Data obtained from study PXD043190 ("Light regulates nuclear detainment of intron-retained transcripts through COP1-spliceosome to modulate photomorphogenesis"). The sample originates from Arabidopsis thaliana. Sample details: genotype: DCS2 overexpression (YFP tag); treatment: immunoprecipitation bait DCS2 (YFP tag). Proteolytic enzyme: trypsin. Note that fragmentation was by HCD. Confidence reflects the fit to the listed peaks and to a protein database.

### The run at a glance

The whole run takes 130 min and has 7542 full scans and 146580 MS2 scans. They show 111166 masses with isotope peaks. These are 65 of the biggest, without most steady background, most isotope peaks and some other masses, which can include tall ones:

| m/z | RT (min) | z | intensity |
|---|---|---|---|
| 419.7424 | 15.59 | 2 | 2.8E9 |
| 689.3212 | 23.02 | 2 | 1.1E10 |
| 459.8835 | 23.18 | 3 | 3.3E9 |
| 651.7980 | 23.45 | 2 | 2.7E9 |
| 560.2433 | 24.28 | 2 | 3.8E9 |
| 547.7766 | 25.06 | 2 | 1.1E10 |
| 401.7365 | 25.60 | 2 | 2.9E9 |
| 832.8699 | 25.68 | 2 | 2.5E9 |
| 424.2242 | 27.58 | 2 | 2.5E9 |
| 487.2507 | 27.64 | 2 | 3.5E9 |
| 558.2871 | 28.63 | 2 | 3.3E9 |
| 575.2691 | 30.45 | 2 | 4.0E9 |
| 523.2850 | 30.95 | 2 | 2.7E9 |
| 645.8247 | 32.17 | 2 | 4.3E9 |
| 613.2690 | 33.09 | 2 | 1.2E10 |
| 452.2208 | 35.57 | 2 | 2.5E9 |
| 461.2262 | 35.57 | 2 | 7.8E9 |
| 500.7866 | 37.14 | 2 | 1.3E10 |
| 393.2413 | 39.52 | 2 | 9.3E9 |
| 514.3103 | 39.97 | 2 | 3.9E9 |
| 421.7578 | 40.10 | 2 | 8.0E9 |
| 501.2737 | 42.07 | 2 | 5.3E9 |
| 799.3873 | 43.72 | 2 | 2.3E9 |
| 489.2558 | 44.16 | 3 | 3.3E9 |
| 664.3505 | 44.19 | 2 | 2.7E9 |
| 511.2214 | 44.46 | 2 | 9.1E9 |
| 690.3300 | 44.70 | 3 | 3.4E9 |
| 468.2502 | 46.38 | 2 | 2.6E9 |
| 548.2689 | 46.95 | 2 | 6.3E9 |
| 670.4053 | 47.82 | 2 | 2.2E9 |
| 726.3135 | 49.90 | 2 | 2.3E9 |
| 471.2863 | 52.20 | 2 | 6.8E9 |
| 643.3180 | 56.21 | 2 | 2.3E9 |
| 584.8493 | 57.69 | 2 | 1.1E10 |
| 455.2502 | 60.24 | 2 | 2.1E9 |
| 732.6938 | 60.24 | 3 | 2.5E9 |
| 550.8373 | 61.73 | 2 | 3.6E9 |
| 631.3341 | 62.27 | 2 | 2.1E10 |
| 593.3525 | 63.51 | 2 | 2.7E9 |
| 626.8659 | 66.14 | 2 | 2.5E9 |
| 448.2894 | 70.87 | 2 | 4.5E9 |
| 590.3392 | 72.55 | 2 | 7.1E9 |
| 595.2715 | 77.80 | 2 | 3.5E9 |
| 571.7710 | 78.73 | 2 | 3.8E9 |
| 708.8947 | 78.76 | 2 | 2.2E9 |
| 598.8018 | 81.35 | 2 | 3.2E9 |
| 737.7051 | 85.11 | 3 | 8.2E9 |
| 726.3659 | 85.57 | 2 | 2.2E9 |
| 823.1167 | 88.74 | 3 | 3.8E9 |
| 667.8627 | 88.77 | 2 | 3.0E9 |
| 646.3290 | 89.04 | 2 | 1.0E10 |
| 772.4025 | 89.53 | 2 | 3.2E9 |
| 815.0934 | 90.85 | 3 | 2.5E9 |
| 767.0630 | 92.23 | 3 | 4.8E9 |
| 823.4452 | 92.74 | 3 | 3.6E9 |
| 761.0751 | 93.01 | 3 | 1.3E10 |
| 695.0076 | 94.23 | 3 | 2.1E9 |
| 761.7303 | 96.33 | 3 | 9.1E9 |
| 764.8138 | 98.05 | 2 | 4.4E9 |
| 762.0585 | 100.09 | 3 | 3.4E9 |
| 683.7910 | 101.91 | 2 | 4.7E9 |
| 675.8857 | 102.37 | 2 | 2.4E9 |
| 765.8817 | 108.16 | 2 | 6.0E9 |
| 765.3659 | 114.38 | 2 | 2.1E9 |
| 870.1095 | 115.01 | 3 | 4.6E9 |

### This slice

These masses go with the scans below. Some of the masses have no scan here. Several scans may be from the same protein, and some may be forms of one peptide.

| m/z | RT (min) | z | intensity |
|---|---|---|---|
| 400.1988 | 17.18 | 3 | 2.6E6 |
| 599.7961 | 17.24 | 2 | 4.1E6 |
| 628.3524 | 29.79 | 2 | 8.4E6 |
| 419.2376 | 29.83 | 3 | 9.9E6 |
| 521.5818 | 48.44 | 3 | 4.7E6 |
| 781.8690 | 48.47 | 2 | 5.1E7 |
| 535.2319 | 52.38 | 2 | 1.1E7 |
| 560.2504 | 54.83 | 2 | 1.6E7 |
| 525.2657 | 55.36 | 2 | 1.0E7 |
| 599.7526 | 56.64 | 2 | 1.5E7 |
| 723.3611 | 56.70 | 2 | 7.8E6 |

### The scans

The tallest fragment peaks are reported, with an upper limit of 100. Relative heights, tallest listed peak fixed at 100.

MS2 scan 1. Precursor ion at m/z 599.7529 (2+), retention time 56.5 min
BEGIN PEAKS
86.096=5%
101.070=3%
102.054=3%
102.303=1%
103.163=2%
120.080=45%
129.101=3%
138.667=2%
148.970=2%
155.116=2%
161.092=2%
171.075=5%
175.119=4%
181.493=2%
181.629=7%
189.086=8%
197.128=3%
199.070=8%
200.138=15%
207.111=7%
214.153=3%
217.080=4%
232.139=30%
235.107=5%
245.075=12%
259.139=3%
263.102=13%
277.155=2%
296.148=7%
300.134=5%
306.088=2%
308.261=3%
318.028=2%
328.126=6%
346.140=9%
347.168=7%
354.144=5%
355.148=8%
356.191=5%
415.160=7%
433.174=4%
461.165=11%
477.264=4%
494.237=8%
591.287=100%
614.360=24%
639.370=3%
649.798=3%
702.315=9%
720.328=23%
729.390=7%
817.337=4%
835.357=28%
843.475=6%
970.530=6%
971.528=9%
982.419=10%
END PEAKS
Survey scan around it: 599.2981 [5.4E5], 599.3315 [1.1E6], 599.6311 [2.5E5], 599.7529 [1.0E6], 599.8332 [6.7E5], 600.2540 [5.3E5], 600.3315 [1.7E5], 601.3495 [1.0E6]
What it could be:
  ESFDEPFDGR (high, 99%)
Ion assignments:
ion	m/z
a1	102.054
imm F	120.080
y1	175.119
a2	189.086
b2-H2O	199.070
internal-SF-CO	207.111
b2	217.080
y2	232.139
internal-SF	235.107
internal-DE	245.075
internal-FD	263.102
y5(2+)	296.148
b3-H2O	346.140
y3	347.168
b4-H2O	461.165
y4	494.237
y5	591.287
y6-H2O	702.315
y6	720.328
y7-H2O	817.337
y7	835.357
y8	982.419

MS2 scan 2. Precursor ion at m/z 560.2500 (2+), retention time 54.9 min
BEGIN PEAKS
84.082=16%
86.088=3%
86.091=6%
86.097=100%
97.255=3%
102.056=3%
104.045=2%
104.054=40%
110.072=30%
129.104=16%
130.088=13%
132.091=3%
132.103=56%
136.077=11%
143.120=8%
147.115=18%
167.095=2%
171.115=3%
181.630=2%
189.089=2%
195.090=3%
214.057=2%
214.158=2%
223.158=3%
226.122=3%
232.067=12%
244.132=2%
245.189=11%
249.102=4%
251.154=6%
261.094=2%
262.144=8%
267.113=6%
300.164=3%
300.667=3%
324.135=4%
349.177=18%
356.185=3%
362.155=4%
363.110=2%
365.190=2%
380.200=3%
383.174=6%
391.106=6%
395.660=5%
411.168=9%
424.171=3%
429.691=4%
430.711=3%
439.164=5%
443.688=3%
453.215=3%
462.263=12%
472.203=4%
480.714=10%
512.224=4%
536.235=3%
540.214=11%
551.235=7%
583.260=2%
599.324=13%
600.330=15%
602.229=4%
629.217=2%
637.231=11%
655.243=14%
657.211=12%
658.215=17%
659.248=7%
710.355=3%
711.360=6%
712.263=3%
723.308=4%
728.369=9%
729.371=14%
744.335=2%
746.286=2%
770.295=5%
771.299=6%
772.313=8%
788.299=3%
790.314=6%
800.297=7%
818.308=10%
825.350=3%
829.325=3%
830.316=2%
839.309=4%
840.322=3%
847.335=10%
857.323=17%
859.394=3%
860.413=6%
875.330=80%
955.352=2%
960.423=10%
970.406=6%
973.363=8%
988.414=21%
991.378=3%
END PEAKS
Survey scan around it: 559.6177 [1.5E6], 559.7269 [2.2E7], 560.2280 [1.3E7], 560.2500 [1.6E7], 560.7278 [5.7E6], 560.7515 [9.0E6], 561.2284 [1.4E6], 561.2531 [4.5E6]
What it could be:
  SEGHEDYGLL (high, 99%)
Ion assignments:
ion	m/z
imm L/I	86.097
imm E	102.056
imm H	110.072
y1	132.103
imm Y	136.077
internal-GL-CO	143.120
internal-GH-CO	167.095
internal-GL	171.115
a2	189.089
internal-GH	195.090
y2	245.189
internal-HE-H2O	249.102
internal-HE	267.113
internal-EGH	324.135
a4	383.174
b4	411.168
internal-GHED	439.164
b5	540.214
b6-H2O	637.231
b6	655.243
a7	790.314
b7-H2O	800.297
b7	818.308
a8	847.335
b8-H2O	857.323
b8	875.330
a9	960.423
b9-H2O	970.406
b9	988.414

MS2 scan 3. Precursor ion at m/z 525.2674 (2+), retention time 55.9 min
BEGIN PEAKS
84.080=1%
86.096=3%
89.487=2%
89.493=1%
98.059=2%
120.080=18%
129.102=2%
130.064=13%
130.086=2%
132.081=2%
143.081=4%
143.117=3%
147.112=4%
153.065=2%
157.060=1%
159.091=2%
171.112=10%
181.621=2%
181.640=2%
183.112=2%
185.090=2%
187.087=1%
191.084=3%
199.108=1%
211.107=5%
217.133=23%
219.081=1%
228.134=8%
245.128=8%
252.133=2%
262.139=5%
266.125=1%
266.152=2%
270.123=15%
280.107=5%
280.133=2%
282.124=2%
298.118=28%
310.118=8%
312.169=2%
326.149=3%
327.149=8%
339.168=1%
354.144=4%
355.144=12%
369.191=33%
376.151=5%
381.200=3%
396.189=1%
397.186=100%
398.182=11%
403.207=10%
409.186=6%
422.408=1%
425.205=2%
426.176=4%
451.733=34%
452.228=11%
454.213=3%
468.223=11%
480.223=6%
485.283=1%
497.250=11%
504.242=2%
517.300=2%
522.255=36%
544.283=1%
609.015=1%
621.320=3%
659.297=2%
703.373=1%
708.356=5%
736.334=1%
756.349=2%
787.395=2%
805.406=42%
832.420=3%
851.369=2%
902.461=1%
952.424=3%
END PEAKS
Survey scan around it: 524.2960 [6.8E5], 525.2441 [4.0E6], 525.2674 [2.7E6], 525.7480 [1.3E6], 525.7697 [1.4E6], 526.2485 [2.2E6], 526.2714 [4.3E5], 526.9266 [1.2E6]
What it could be:
  FPPSVPYDK (high, 99%)
Ion assignments:
ion	m/z
imm K-NH3	84.080
imm F	120.080
y1-H2O	129.102
y1-NH3	130.086
y1	147.112
a2	217.133
b2	245.128
y2	262.139
internal-PYD	376.151
y7(2+)	403.207
y3	425.205
y8(2+)	451.733
y4-H2O	504.242
y4	522.255
y5	621.320
internal-PSVPYD	659.297
y6	708.356
y7-H2O	787.395
y7	805.406
y8	902.461

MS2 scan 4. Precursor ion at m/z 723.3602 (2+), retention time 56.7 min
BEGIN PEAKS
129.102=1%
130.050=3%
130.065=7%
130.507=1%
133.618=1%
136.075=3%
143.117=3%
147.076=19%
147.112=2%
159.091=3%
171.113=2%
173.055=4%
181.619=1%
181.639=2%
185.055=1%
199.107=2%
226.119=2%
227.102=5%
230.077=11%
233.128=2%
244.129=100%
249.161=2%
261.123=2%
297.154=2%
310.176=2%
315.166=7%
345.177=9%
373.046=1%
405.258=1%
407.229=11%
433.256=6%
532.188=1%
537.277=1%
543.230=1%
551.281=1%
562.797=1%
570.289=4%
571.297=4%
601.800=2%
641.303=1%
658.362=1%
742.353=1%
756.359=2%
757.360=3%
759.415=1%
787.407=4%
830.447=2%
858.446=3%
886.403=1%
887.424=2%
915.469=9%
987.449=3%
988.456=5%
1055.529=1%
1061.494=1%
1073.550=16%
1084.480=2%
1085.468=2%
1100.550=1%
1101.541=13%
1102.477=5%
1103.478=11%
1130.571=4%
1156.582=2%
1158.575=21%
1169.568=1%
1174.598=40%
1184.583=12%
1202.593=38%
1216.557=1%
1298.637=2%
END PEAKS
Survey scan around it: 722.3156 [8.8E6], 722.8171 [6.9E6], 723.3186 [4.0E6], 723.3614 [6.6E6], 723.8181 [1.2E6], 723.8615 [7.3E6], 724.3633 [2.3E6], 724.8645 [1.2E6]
What it could be:
  YLRPQEAGWTPQ (high, 99%)
Ion assignments:
ion	m/z
y1-NH3	130.050
imm Y	136.075
y1	147.076
imm W	159.091
internal-TP-CO	171.113
internal-TP	199.107
y2-H2O	226.119
y2-NH3	227.102
y2	244.129
a2	249.161
y3	345.177
a3	405.258
b3	433.256
b9(2+)	551.281
b10(2+)	601.800
y6-H2O	641.303
b5	658.362
a6	759.415
b6	787.407
a7	830.447
b7	858.446
b8	915.469
a9	1073.550
b9	1101.541
y10	1169.568
a10	1174.598
b10-H2O	1184.583
b10	1202.593

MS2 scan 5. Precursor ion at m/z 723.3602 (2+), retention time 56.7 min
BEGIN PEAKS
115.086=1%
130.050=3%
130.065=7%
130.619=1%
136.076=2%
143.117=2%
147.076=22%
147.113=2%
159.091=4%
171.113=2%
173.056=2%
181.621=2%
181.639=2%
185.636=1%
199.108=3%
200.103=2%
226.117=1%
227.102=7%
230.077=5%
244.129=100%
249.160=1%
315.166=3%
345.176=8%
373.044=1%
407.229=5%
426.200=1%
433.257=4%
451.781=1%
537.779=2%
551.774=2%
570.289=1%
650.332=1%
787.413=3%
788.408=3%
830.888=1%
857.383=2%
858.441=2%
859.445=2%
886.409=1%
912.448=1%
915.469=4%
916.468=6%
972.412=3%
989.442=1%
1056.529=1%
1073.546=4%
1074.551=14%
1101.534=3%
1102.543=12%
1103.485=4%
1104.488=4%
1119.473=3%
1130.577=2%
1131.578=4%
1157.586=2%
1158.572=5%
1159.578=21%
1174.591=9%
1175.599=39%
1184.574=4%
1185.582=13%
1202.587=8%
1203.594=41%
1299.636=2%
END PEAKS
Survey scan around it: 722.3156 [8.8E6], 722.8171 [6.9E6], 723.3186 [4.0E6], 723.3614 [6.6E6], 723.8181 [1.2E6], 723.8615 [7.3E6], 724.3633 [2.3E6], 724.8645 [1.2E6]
The same precursor as scan 4 and at about the same time. Recurring here: that scan's b6, b7, b8, b9, b10, y1, y2 and y3.
What it could be:
  YLRPQEAGWTPQ (high, 99%)
Ion assignments:
ion	m/z
y1-NH3	130.050
imm Y	136.076
y1	147.076
imm W	159.091
internal-TP-CO	171.113
internal-TP	199.108
y2-H2O	226.117
y2-NH3	227.102
y2	244.129
a2	249.160
y3	345.176
internal-PQEA	426.200
b3	433.257
b11(2+)	650.332
b6	787.413
b7	858.441
b8	915.469
a9	1073.546
b9	1101.534
a10	1174.591
b10-H2O	1184.574
b10-NH3	1185.582
b10	1202.587
b11	1299.636

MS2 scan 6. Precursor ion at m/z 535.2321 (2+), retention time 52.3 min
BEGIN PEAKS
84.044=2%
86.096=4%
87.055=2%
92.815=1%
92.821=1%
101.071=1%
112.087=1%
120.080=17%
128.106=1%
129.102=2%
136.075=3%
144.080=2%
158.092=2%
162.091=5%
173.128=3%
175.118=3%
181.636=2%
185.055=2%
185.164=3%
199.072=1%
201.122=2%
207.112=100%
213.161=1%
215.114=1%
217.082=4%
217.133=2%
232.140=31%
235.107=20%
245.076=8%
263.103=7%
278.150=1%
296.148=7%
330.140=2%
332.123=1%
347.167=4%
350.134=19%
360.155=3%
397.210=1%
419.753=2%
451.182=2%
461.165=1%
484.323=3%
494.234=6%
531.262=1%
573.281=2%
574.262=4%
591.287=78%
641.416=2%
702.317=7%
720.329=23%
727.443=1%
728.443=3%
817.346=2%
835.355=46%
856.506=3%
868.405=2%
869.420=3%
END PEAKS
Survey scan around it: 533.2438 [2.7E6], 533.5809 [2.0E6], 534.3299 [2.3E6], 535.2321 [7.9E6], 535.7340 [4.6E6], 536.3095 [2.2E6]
Against scan 1, this peptide measures about 129.04 Da lighter. Shared peaks include that scan's y1, y2, y3, y4, y5, y5(2+), y6 and y7.
What it could be:
  SFDEPFDGR (high, 99%)
Ion assignments:
ion	m/z
imm E-H2O	84.044
imm R-NH3	112.087
imm F	120.080
y1-NH3	158.092
y1	175.118
a2	207.112
y2-NH3	215.114
internal-DE-CO	217.082
y2	232.140
b2	235.107
internal-DE	245.076
internal-FD	263.103
y5(2+)	296.148
y3-NH3	330.140
b3-H2O	332.123
y3	347.167
b3	350.134
internal-PFD	360.155
b4-H2O	461.165
y4	494.234
y5-H2O	573.281
y5-NH3	574.262
y5	591.287
y6-H2O	702.317
y6	720.329
y7-H2O	817.346
y7	835.355

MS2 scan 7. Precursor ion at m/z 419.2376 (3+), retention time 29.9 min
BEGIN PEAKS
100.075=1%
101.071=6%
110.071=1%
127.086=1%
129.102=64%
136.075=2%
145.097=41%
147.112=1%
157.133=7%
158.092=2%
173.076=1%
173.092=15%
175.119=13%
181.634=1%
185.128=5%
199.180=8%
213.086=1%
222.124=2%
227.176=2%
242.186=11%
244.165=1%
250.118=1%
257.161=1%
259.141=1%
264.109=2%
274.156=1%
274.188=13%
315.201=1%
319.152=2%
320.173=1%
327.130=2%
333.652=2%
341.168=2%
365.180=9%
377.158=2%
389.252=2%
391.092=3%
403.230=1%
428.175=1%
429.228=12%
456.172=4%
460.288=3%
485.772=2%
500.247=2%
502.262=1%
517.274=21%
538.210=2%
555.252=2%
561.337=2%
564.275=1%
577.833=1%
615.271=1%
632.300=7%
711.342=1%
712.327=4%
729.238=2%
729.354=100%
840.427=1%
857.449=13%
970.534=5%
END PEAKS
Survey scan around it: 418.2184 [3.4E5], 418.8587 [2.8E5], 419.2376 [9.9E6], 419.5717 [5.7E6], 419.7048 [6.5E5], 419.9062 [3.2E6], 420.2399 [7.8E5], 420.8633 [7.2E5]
What it could be:
  TAILKPDNEVR (high, 99%)
Ion assignments:
ion	m/z
a2	145.097
internal-AI-CO	157.133
y1-NH3	158.092
b2	173.092
y1	175.119
internal-AI	185.128
internal-IL-CO	199.180
internal-PD	213.086
internal-IL	227.176
internal-LK	242.186
y2-NH3	257.161
y4(2+)	259.141
y2	274.188
internal-PDN	327.130
y6(2+)	365.180
y3	403.230
y7(2+)	429.228
internal-PDNE	456.172
y8(2+)	485.772
y4-NH3	500.247
y4	517.274
y10(2+)	577.833
y5-NH3	615.271
y5	632.300
y6-H2O	711.342
y6-NH3	712.327
y6	729.354
y7-NH3	840.427
y7	857.449
y8	970.534

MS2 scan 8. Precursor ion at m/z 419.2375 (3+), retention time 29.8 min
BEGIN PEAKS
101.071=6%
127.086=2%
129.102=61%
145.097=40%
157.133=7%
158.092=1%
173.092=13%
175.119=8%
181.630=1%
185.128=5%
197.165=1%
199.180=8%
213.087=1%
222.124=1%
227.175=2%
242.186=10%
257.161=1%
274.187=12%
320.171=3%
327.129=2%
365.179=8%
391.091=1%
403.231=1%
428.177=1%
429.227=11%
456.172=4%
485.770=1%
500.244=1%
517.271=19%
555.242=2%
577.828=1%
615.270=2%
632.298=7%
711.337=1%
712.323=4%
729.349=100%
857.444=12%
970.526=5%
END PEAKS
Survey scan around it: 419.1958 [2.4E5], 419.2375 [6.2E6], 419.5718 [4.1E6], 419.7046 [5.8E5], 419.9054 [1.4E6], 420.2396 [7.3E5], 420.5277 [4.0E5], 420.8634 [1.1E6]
The same precursor as scan 7 and at about the same time. Shared peaks include that scan's y5, y6, y6(2+), y7, y7(2+), y8, y8(2+) and y10(2+).
What it could be:
  TAILKPDNEVR (high, 99%)
Ion assignments:
ion	m/z
a2	145.097
internal-AI-CO	157.133
y1-NH3	158.092
b2	173.092
y1	175.119
internal-AI	185.128
internal-IL-CO	199.180
internal-PD	213.087
internal-IL	227.175
internal-LK	242.186
y2-NH3	257.161
y2	274.187
internal-PDN	327.129
y6(2+)	365.179
y3	403.231
y7(2+)	429.227
internal-PDNE	456.172
y8(2+)	485.770
y4-NH3	500.244
y4	517.271
internal-PDNEV	555.242
y10(2+)	577.828
y5-NH3	615.270
y5	632.298
y6-H2O	711.337
y6-NH3	712.323
y6	729.349
y7	857.444
y8	970.526

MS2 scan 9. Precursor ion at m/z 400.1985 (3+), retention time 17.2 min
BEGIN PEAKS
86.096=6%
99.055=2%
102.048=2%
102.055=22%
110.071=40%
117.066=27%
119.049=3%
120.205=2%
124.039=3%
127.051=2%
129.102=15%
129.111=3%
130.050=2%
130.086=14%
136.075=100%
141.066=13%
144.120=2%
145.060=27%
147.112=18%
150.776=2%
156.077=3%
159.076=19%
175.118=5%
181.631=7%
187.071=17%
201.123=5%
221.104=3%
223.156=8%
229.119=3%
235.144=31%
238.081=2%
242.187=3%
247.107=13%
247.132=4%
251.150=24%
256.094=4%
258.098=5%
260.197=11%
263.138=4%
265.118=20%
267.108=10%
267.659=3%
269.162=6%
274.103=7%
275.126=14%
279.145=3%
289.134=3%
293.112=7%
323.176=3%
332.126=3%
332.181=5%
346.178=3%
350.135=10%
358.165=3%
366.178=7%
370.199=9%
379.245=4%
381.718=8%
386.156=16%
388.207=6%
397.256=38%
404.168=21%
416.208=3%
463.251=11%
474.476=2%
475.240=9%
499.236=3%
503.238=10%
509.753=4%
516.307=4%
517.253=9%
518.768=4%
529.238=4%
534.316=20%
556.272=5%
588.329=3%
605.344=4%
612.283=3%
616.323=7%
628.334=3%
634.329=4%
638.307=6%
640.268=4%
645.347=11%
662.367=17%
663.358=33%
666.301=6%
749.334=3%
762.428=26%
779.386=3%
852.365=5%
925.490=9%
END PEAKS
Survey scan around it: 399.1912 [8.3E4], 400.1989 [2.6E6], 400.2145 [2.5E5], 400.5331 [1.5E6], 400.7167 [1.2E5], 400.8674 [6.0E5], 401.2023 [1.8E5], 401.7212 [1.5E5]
What it could be:
  SGEYVEHHLK (high, 99%)
Ion assignments:
ion	m/z
imm L/I	86.096
imm E	102.055
imm H	110.071
a2	117.066
b2-H2O	127.051
y1-H2O	129.102
y1-NH3	130.086
imm Y	136.075
b2	145.060
y1	147.112
internal-GE-CO	159.076
internal-GE	187.071
internal-VE-CO	201.123
internal-HL-CO	223.156
internal-VE	229.119
internal-YV-CO	235.144
y2-H2O	242.187
internal-HH-CO	247.132
internal-HL	251.150
b3-H2O	256.094
y2	260.197
internal-YV	263.138
internal-EY-CO	265.118
internal-EH	267.108
y4(2+)	267.659
b3	274.103
internal-HH	275.126
internal-EY	293.112
y5-H2O(2+)	323.176
internal-GEY-H2O	332.126
y5(2+)	332.181
internal-GEY	350.135
internal-VEH	366.178
y3-H2O	379.245
y6(2+)	381.718
internal-EHH-H2O	386.156
internal-HHL	388.207
y3	397.256
internal-EHH	404.168
y7(2+)	463.251
internal-VEHH	503.238
y4-H2O	516.307
internal-EHHL	517.253
y8-H2O(2+)	518.768
internal-YVEH	529.238
y4	534.316
y9(2+)	556.272
y5-H2O	645.347
y5	663.358
y6	762.428
y7	925.490

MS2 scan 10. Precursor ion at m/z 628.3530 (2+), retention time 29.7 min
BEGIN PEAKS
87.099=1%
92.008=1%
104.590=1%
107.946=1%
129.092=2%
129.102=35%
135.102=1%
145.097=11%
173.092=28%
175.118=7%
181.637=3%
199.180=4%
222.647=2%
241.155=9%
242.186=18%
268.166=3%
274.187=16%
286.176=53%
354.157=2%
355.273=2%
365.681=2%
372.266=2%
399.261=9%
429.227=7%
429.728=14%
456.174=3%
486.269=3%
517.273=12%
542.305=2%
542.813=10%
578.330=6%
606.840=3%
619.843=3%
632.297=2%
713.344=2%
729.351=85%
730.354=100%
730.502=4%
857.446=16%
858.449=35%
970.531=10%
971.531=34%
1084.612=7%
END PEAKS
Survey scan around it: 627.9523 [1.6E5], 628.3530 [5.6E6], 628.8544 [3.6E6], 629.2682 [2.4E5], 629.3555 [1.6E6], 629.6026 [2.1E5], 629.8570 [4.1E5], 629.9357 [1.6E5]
Same neutral mass as scan 7, at another charge and at about the same time. The peaks in common include scan 7's y1, y2, y4, y5, y6, y7, y7(2+) and y8.
What it could be:
  TAILKPDNEVR (high, 99%)
Ion assignments:
ion	m/z
a2	145.097
b2	173.092
y1	175.118
internal-LK	242.186
b3-H2O	268.166
y2	274.187
b3	286.176
b4	399.261
y7(2+)	429.227
internal-PDNE	456.174
y4	517.273
y9(2+)	542.305
precursor-NH3(2+)	619.843
y5	632.297
y6	729.351
y7	857.446
y8	970.531

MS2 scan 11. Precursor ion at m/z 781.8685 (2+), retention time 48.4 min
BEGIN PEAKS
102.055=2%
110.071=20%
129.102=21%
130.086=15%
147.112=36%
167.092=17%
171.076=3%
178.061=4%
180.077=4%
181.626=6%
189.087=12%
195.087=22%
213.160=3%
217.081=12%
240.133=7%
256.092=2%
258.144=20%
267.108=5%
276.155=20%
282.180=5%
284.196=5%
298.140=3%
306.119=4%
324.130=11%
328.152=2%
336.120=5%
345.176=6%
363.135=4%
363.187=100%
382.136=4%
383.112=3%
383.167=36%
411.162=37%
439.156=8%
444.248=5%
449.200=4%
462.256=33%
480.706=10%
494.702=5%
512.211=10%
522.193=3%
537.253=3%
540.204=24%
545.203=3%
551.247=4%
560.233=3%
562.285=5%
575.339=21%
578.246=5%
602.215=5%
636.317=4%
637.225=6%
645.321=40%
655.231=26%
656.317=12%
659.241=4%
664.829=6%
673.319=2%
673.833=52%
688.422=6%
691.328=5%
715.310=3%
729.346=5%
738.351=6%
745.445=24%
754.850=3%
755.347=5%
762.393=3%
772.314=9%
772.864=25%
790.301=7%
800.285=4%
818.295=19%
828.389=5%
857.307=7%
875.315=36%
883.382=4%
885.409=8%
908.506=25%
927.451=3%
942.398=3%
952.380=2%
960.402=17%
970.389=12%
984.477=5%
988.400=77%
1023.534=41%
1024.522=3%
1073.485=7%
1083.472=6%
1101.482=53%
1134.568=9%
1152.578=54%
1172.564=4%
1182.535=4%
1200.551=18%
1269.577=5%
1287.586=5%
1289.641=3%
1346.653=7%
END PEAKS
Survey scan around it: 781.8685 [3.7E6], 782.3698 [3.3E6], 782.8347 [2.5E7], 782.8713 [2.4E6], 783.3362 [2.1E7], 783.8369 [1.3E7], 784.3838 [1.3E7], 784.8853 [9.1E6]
Against scan 2, the neutral mass is about 443.24 Da heavier. The peaks in common include that scan's b4, b5, b6, b7, b8 and b9. Shifted by that mass: that scan's y1 to 575.339 (y5 here), y2 to 688.422 (y6 here).
What it could be:
  SEGHEDYGLLVSEK (high, 99%)
Ion assignments:
ion	m/z
imm E	102.055
imm H	110.071
y1-H2O	129.102
y1-NH3	130.086
y1	147.112
internal-GH-CO	167.092
a2	189.087
internal-GH	195.087
internal-LV	213.160
b2	217.081
b3-H2O	256.092
y2-H2O	258.144
internal-HE	267.108
y2	276.155
internal-GLL	284.196
internal-EGH-H2O	306.119
internal-EGH	324.130
internal-DYG	336.120
y3-H2O	345.176
y3	363.187
internal-HED	382.136
a4	383.167
b4	411.162
internal-GHED	439.156
y4-H2O	444.248
internal-DYGL	449.200
y4	462.256
b9(2+)	494.702
a5	512.211
b5-H2O	522.193
b5	540.204
b10(2+)	551.247
y5	575.339
y11-H2O(2+)	636.317
b6-H2O	637.225
y11(2+)	645.321
b6	655.231
y12-H2O(2+)	664.829
y12(2+)	673.833
y6	688.422
y13-H2O(2+)	729.346
y13(2+)	738.351
y7	745.445
precursor-H2O(2+)	772.864
a7	790.301
b7-H2O	800.285
b7	818.295
b8-H2O	857.307
b8	875.315
y8	908.506
a9	960.402
b9-H2O	970.389
b9	988.400
y9	1023.534
a10	1073.485
b10-H2O	1083.472
b10	1101.482
y10-H2O	1134.568
y10	1152.578
a11	1172.564
b11-H2O	1182.535
b11	1200.551
b12-H2O	1269.577
b12	1287.586
y11	1289.641
y12	1346.653

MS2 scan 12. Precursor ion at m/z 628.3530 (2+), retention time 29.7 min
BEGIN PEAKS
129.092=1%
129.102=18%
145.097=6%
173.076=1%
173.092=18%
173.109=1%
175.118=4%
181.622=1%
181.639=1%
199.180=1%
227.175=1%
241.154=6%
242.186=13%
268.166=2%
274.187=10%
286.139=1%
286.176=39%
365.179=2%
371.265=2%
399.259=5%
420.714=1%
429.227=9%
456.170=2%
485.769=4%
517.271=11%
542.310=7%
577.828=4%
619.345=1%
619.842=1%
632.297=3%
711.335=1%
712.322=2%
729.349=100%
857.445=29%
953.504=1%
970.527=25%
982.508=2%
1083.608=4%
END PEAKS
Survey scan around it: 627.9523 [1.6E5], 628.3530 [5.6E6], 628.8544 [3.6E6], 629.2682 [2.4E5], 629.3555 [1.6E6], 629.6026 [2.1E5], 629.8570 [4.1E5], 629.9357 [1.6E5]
The same precursor as scan 10 and at about the same time. The peaks in common include scan 10's y2, y4, y5, y6, y7, y7(2+), y8 and y9(2+).
What it could be:
  TAILKPDNEVR (high, 99%)
Ion assignments:
ion	m/z
a2	145.097
b2	173.092
y1	175.118
internal-IL-CO	199.180
internal-IL	227.175
internal-LK	242.186
b3-H2O	268.166
y2	274.187
b3	286.176
y6(2+)	365.179
a4	371.265
b4	399.259
y7-NH3(2+)	420.714
y7(2+)	429.227
internal-PDNE	456.170
y8(2+)	485.769
y4	517.271
y9(2+)	542.310
y10(2+)	577.828
precursor-H2O(2+)	619.345
precursor-NH3(2+)	619.842
y5	632.297
y6-H2O	711.335
y6-NH3	712.322
y6	729.349
y7	857.445
y8-NH3	953.504
y8	970.527
y9	1083.608

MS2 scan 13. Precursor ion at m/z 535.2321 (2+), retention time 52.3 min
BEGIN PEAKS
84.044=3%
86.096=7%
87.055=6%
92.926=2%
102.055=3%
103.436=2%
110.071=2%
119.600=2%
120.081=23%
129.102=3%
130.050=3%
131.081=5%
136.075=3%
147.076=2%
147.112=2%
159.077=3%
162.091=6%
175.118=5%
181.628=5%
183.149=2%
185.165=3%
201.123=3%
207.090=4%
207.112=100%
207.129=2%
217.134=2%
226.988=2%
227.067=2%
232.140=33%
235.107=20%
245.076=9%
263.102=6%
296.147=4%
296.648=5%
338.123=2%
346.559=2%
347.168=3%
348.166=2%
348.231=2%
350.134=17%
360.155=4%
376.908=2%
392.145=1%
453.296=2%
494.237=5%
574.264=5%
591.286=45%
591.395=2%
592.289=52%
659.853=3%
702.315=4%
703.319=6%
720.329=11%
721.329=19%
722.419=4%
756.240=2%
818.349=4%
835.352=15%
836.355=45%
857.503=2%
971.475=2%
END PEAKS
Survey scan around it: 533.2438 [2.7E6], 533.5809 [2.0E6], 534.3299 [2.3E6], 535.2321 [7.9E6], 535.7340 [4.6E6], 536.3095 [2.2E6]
The same precursor as scan 6 and at about the same time. Recurring here: that scan's y1, y2, y3, y4, y5, y5(2+), y6 and y7.
What it could be:
  SFDEPFDGR (high, 99%)
Ion assignments:
ion	m/z
imm E-H2O	84.044
imm E	102.055
imm F	120.081
y1	175.118
a2	207.112
internal-DE-H2O	227.067
y2	232.140
b2	235.107
internal-DE	245.076
internal-FD	263.102
y5(2+)	296.147
y3	347.168
b3	350.134
internal-PFD	360.155
internal-FDE	392.145
y4	494.237
y5-NH3	574.264
y5	591.286
y6-H2O	702.315
y6	720.329
y7	835.352

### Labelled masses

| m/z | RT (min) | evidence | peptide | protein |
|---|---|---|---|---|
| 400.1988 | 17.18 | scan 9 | SGEYVEHHLK | CNX1 |
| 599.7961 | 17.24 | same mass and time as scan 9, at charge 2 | SGEYVEHHLK | CNX1 |
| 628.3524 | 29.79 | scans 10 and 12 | TAILKPDNEVR | CNX1 |
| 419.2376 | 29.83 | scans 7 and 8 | TAILKPDNEVR | CNX1 |
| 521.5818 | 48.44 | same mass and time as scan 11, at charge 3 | SEGHEDYGLLVSEK | CNX1 |
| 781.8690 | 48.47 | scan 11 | SEGHEDYGLLVSEK | CNX1 |
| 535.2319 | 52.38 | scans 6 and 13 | SFDEPFDGR | CNX1 (or a close relative) |
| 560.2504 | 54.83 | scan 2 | SEGHEDYGLL | CNX1 |
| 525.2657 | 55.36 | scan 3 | FPPSVPYDK | CNX1 |
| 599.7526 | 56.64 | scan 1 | ESFDEPFDGR | CNX1 (or a close relative) |
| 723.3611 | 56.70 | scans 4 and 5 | YLRPQEAGWTPQ | CNX1 |

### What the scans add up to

- Scans 1, 2, 3, 4, 5, 6, 7, 8, 9, 10, 11, 12 and 13: 8 peptides of Calnexin homolog 1 (CNX1, P29402). These scans cover residues 33-42, 60-73, 115-126, 160-178 and 184-194 of its 530 residues. 2 of the peptides could also come from a close relative.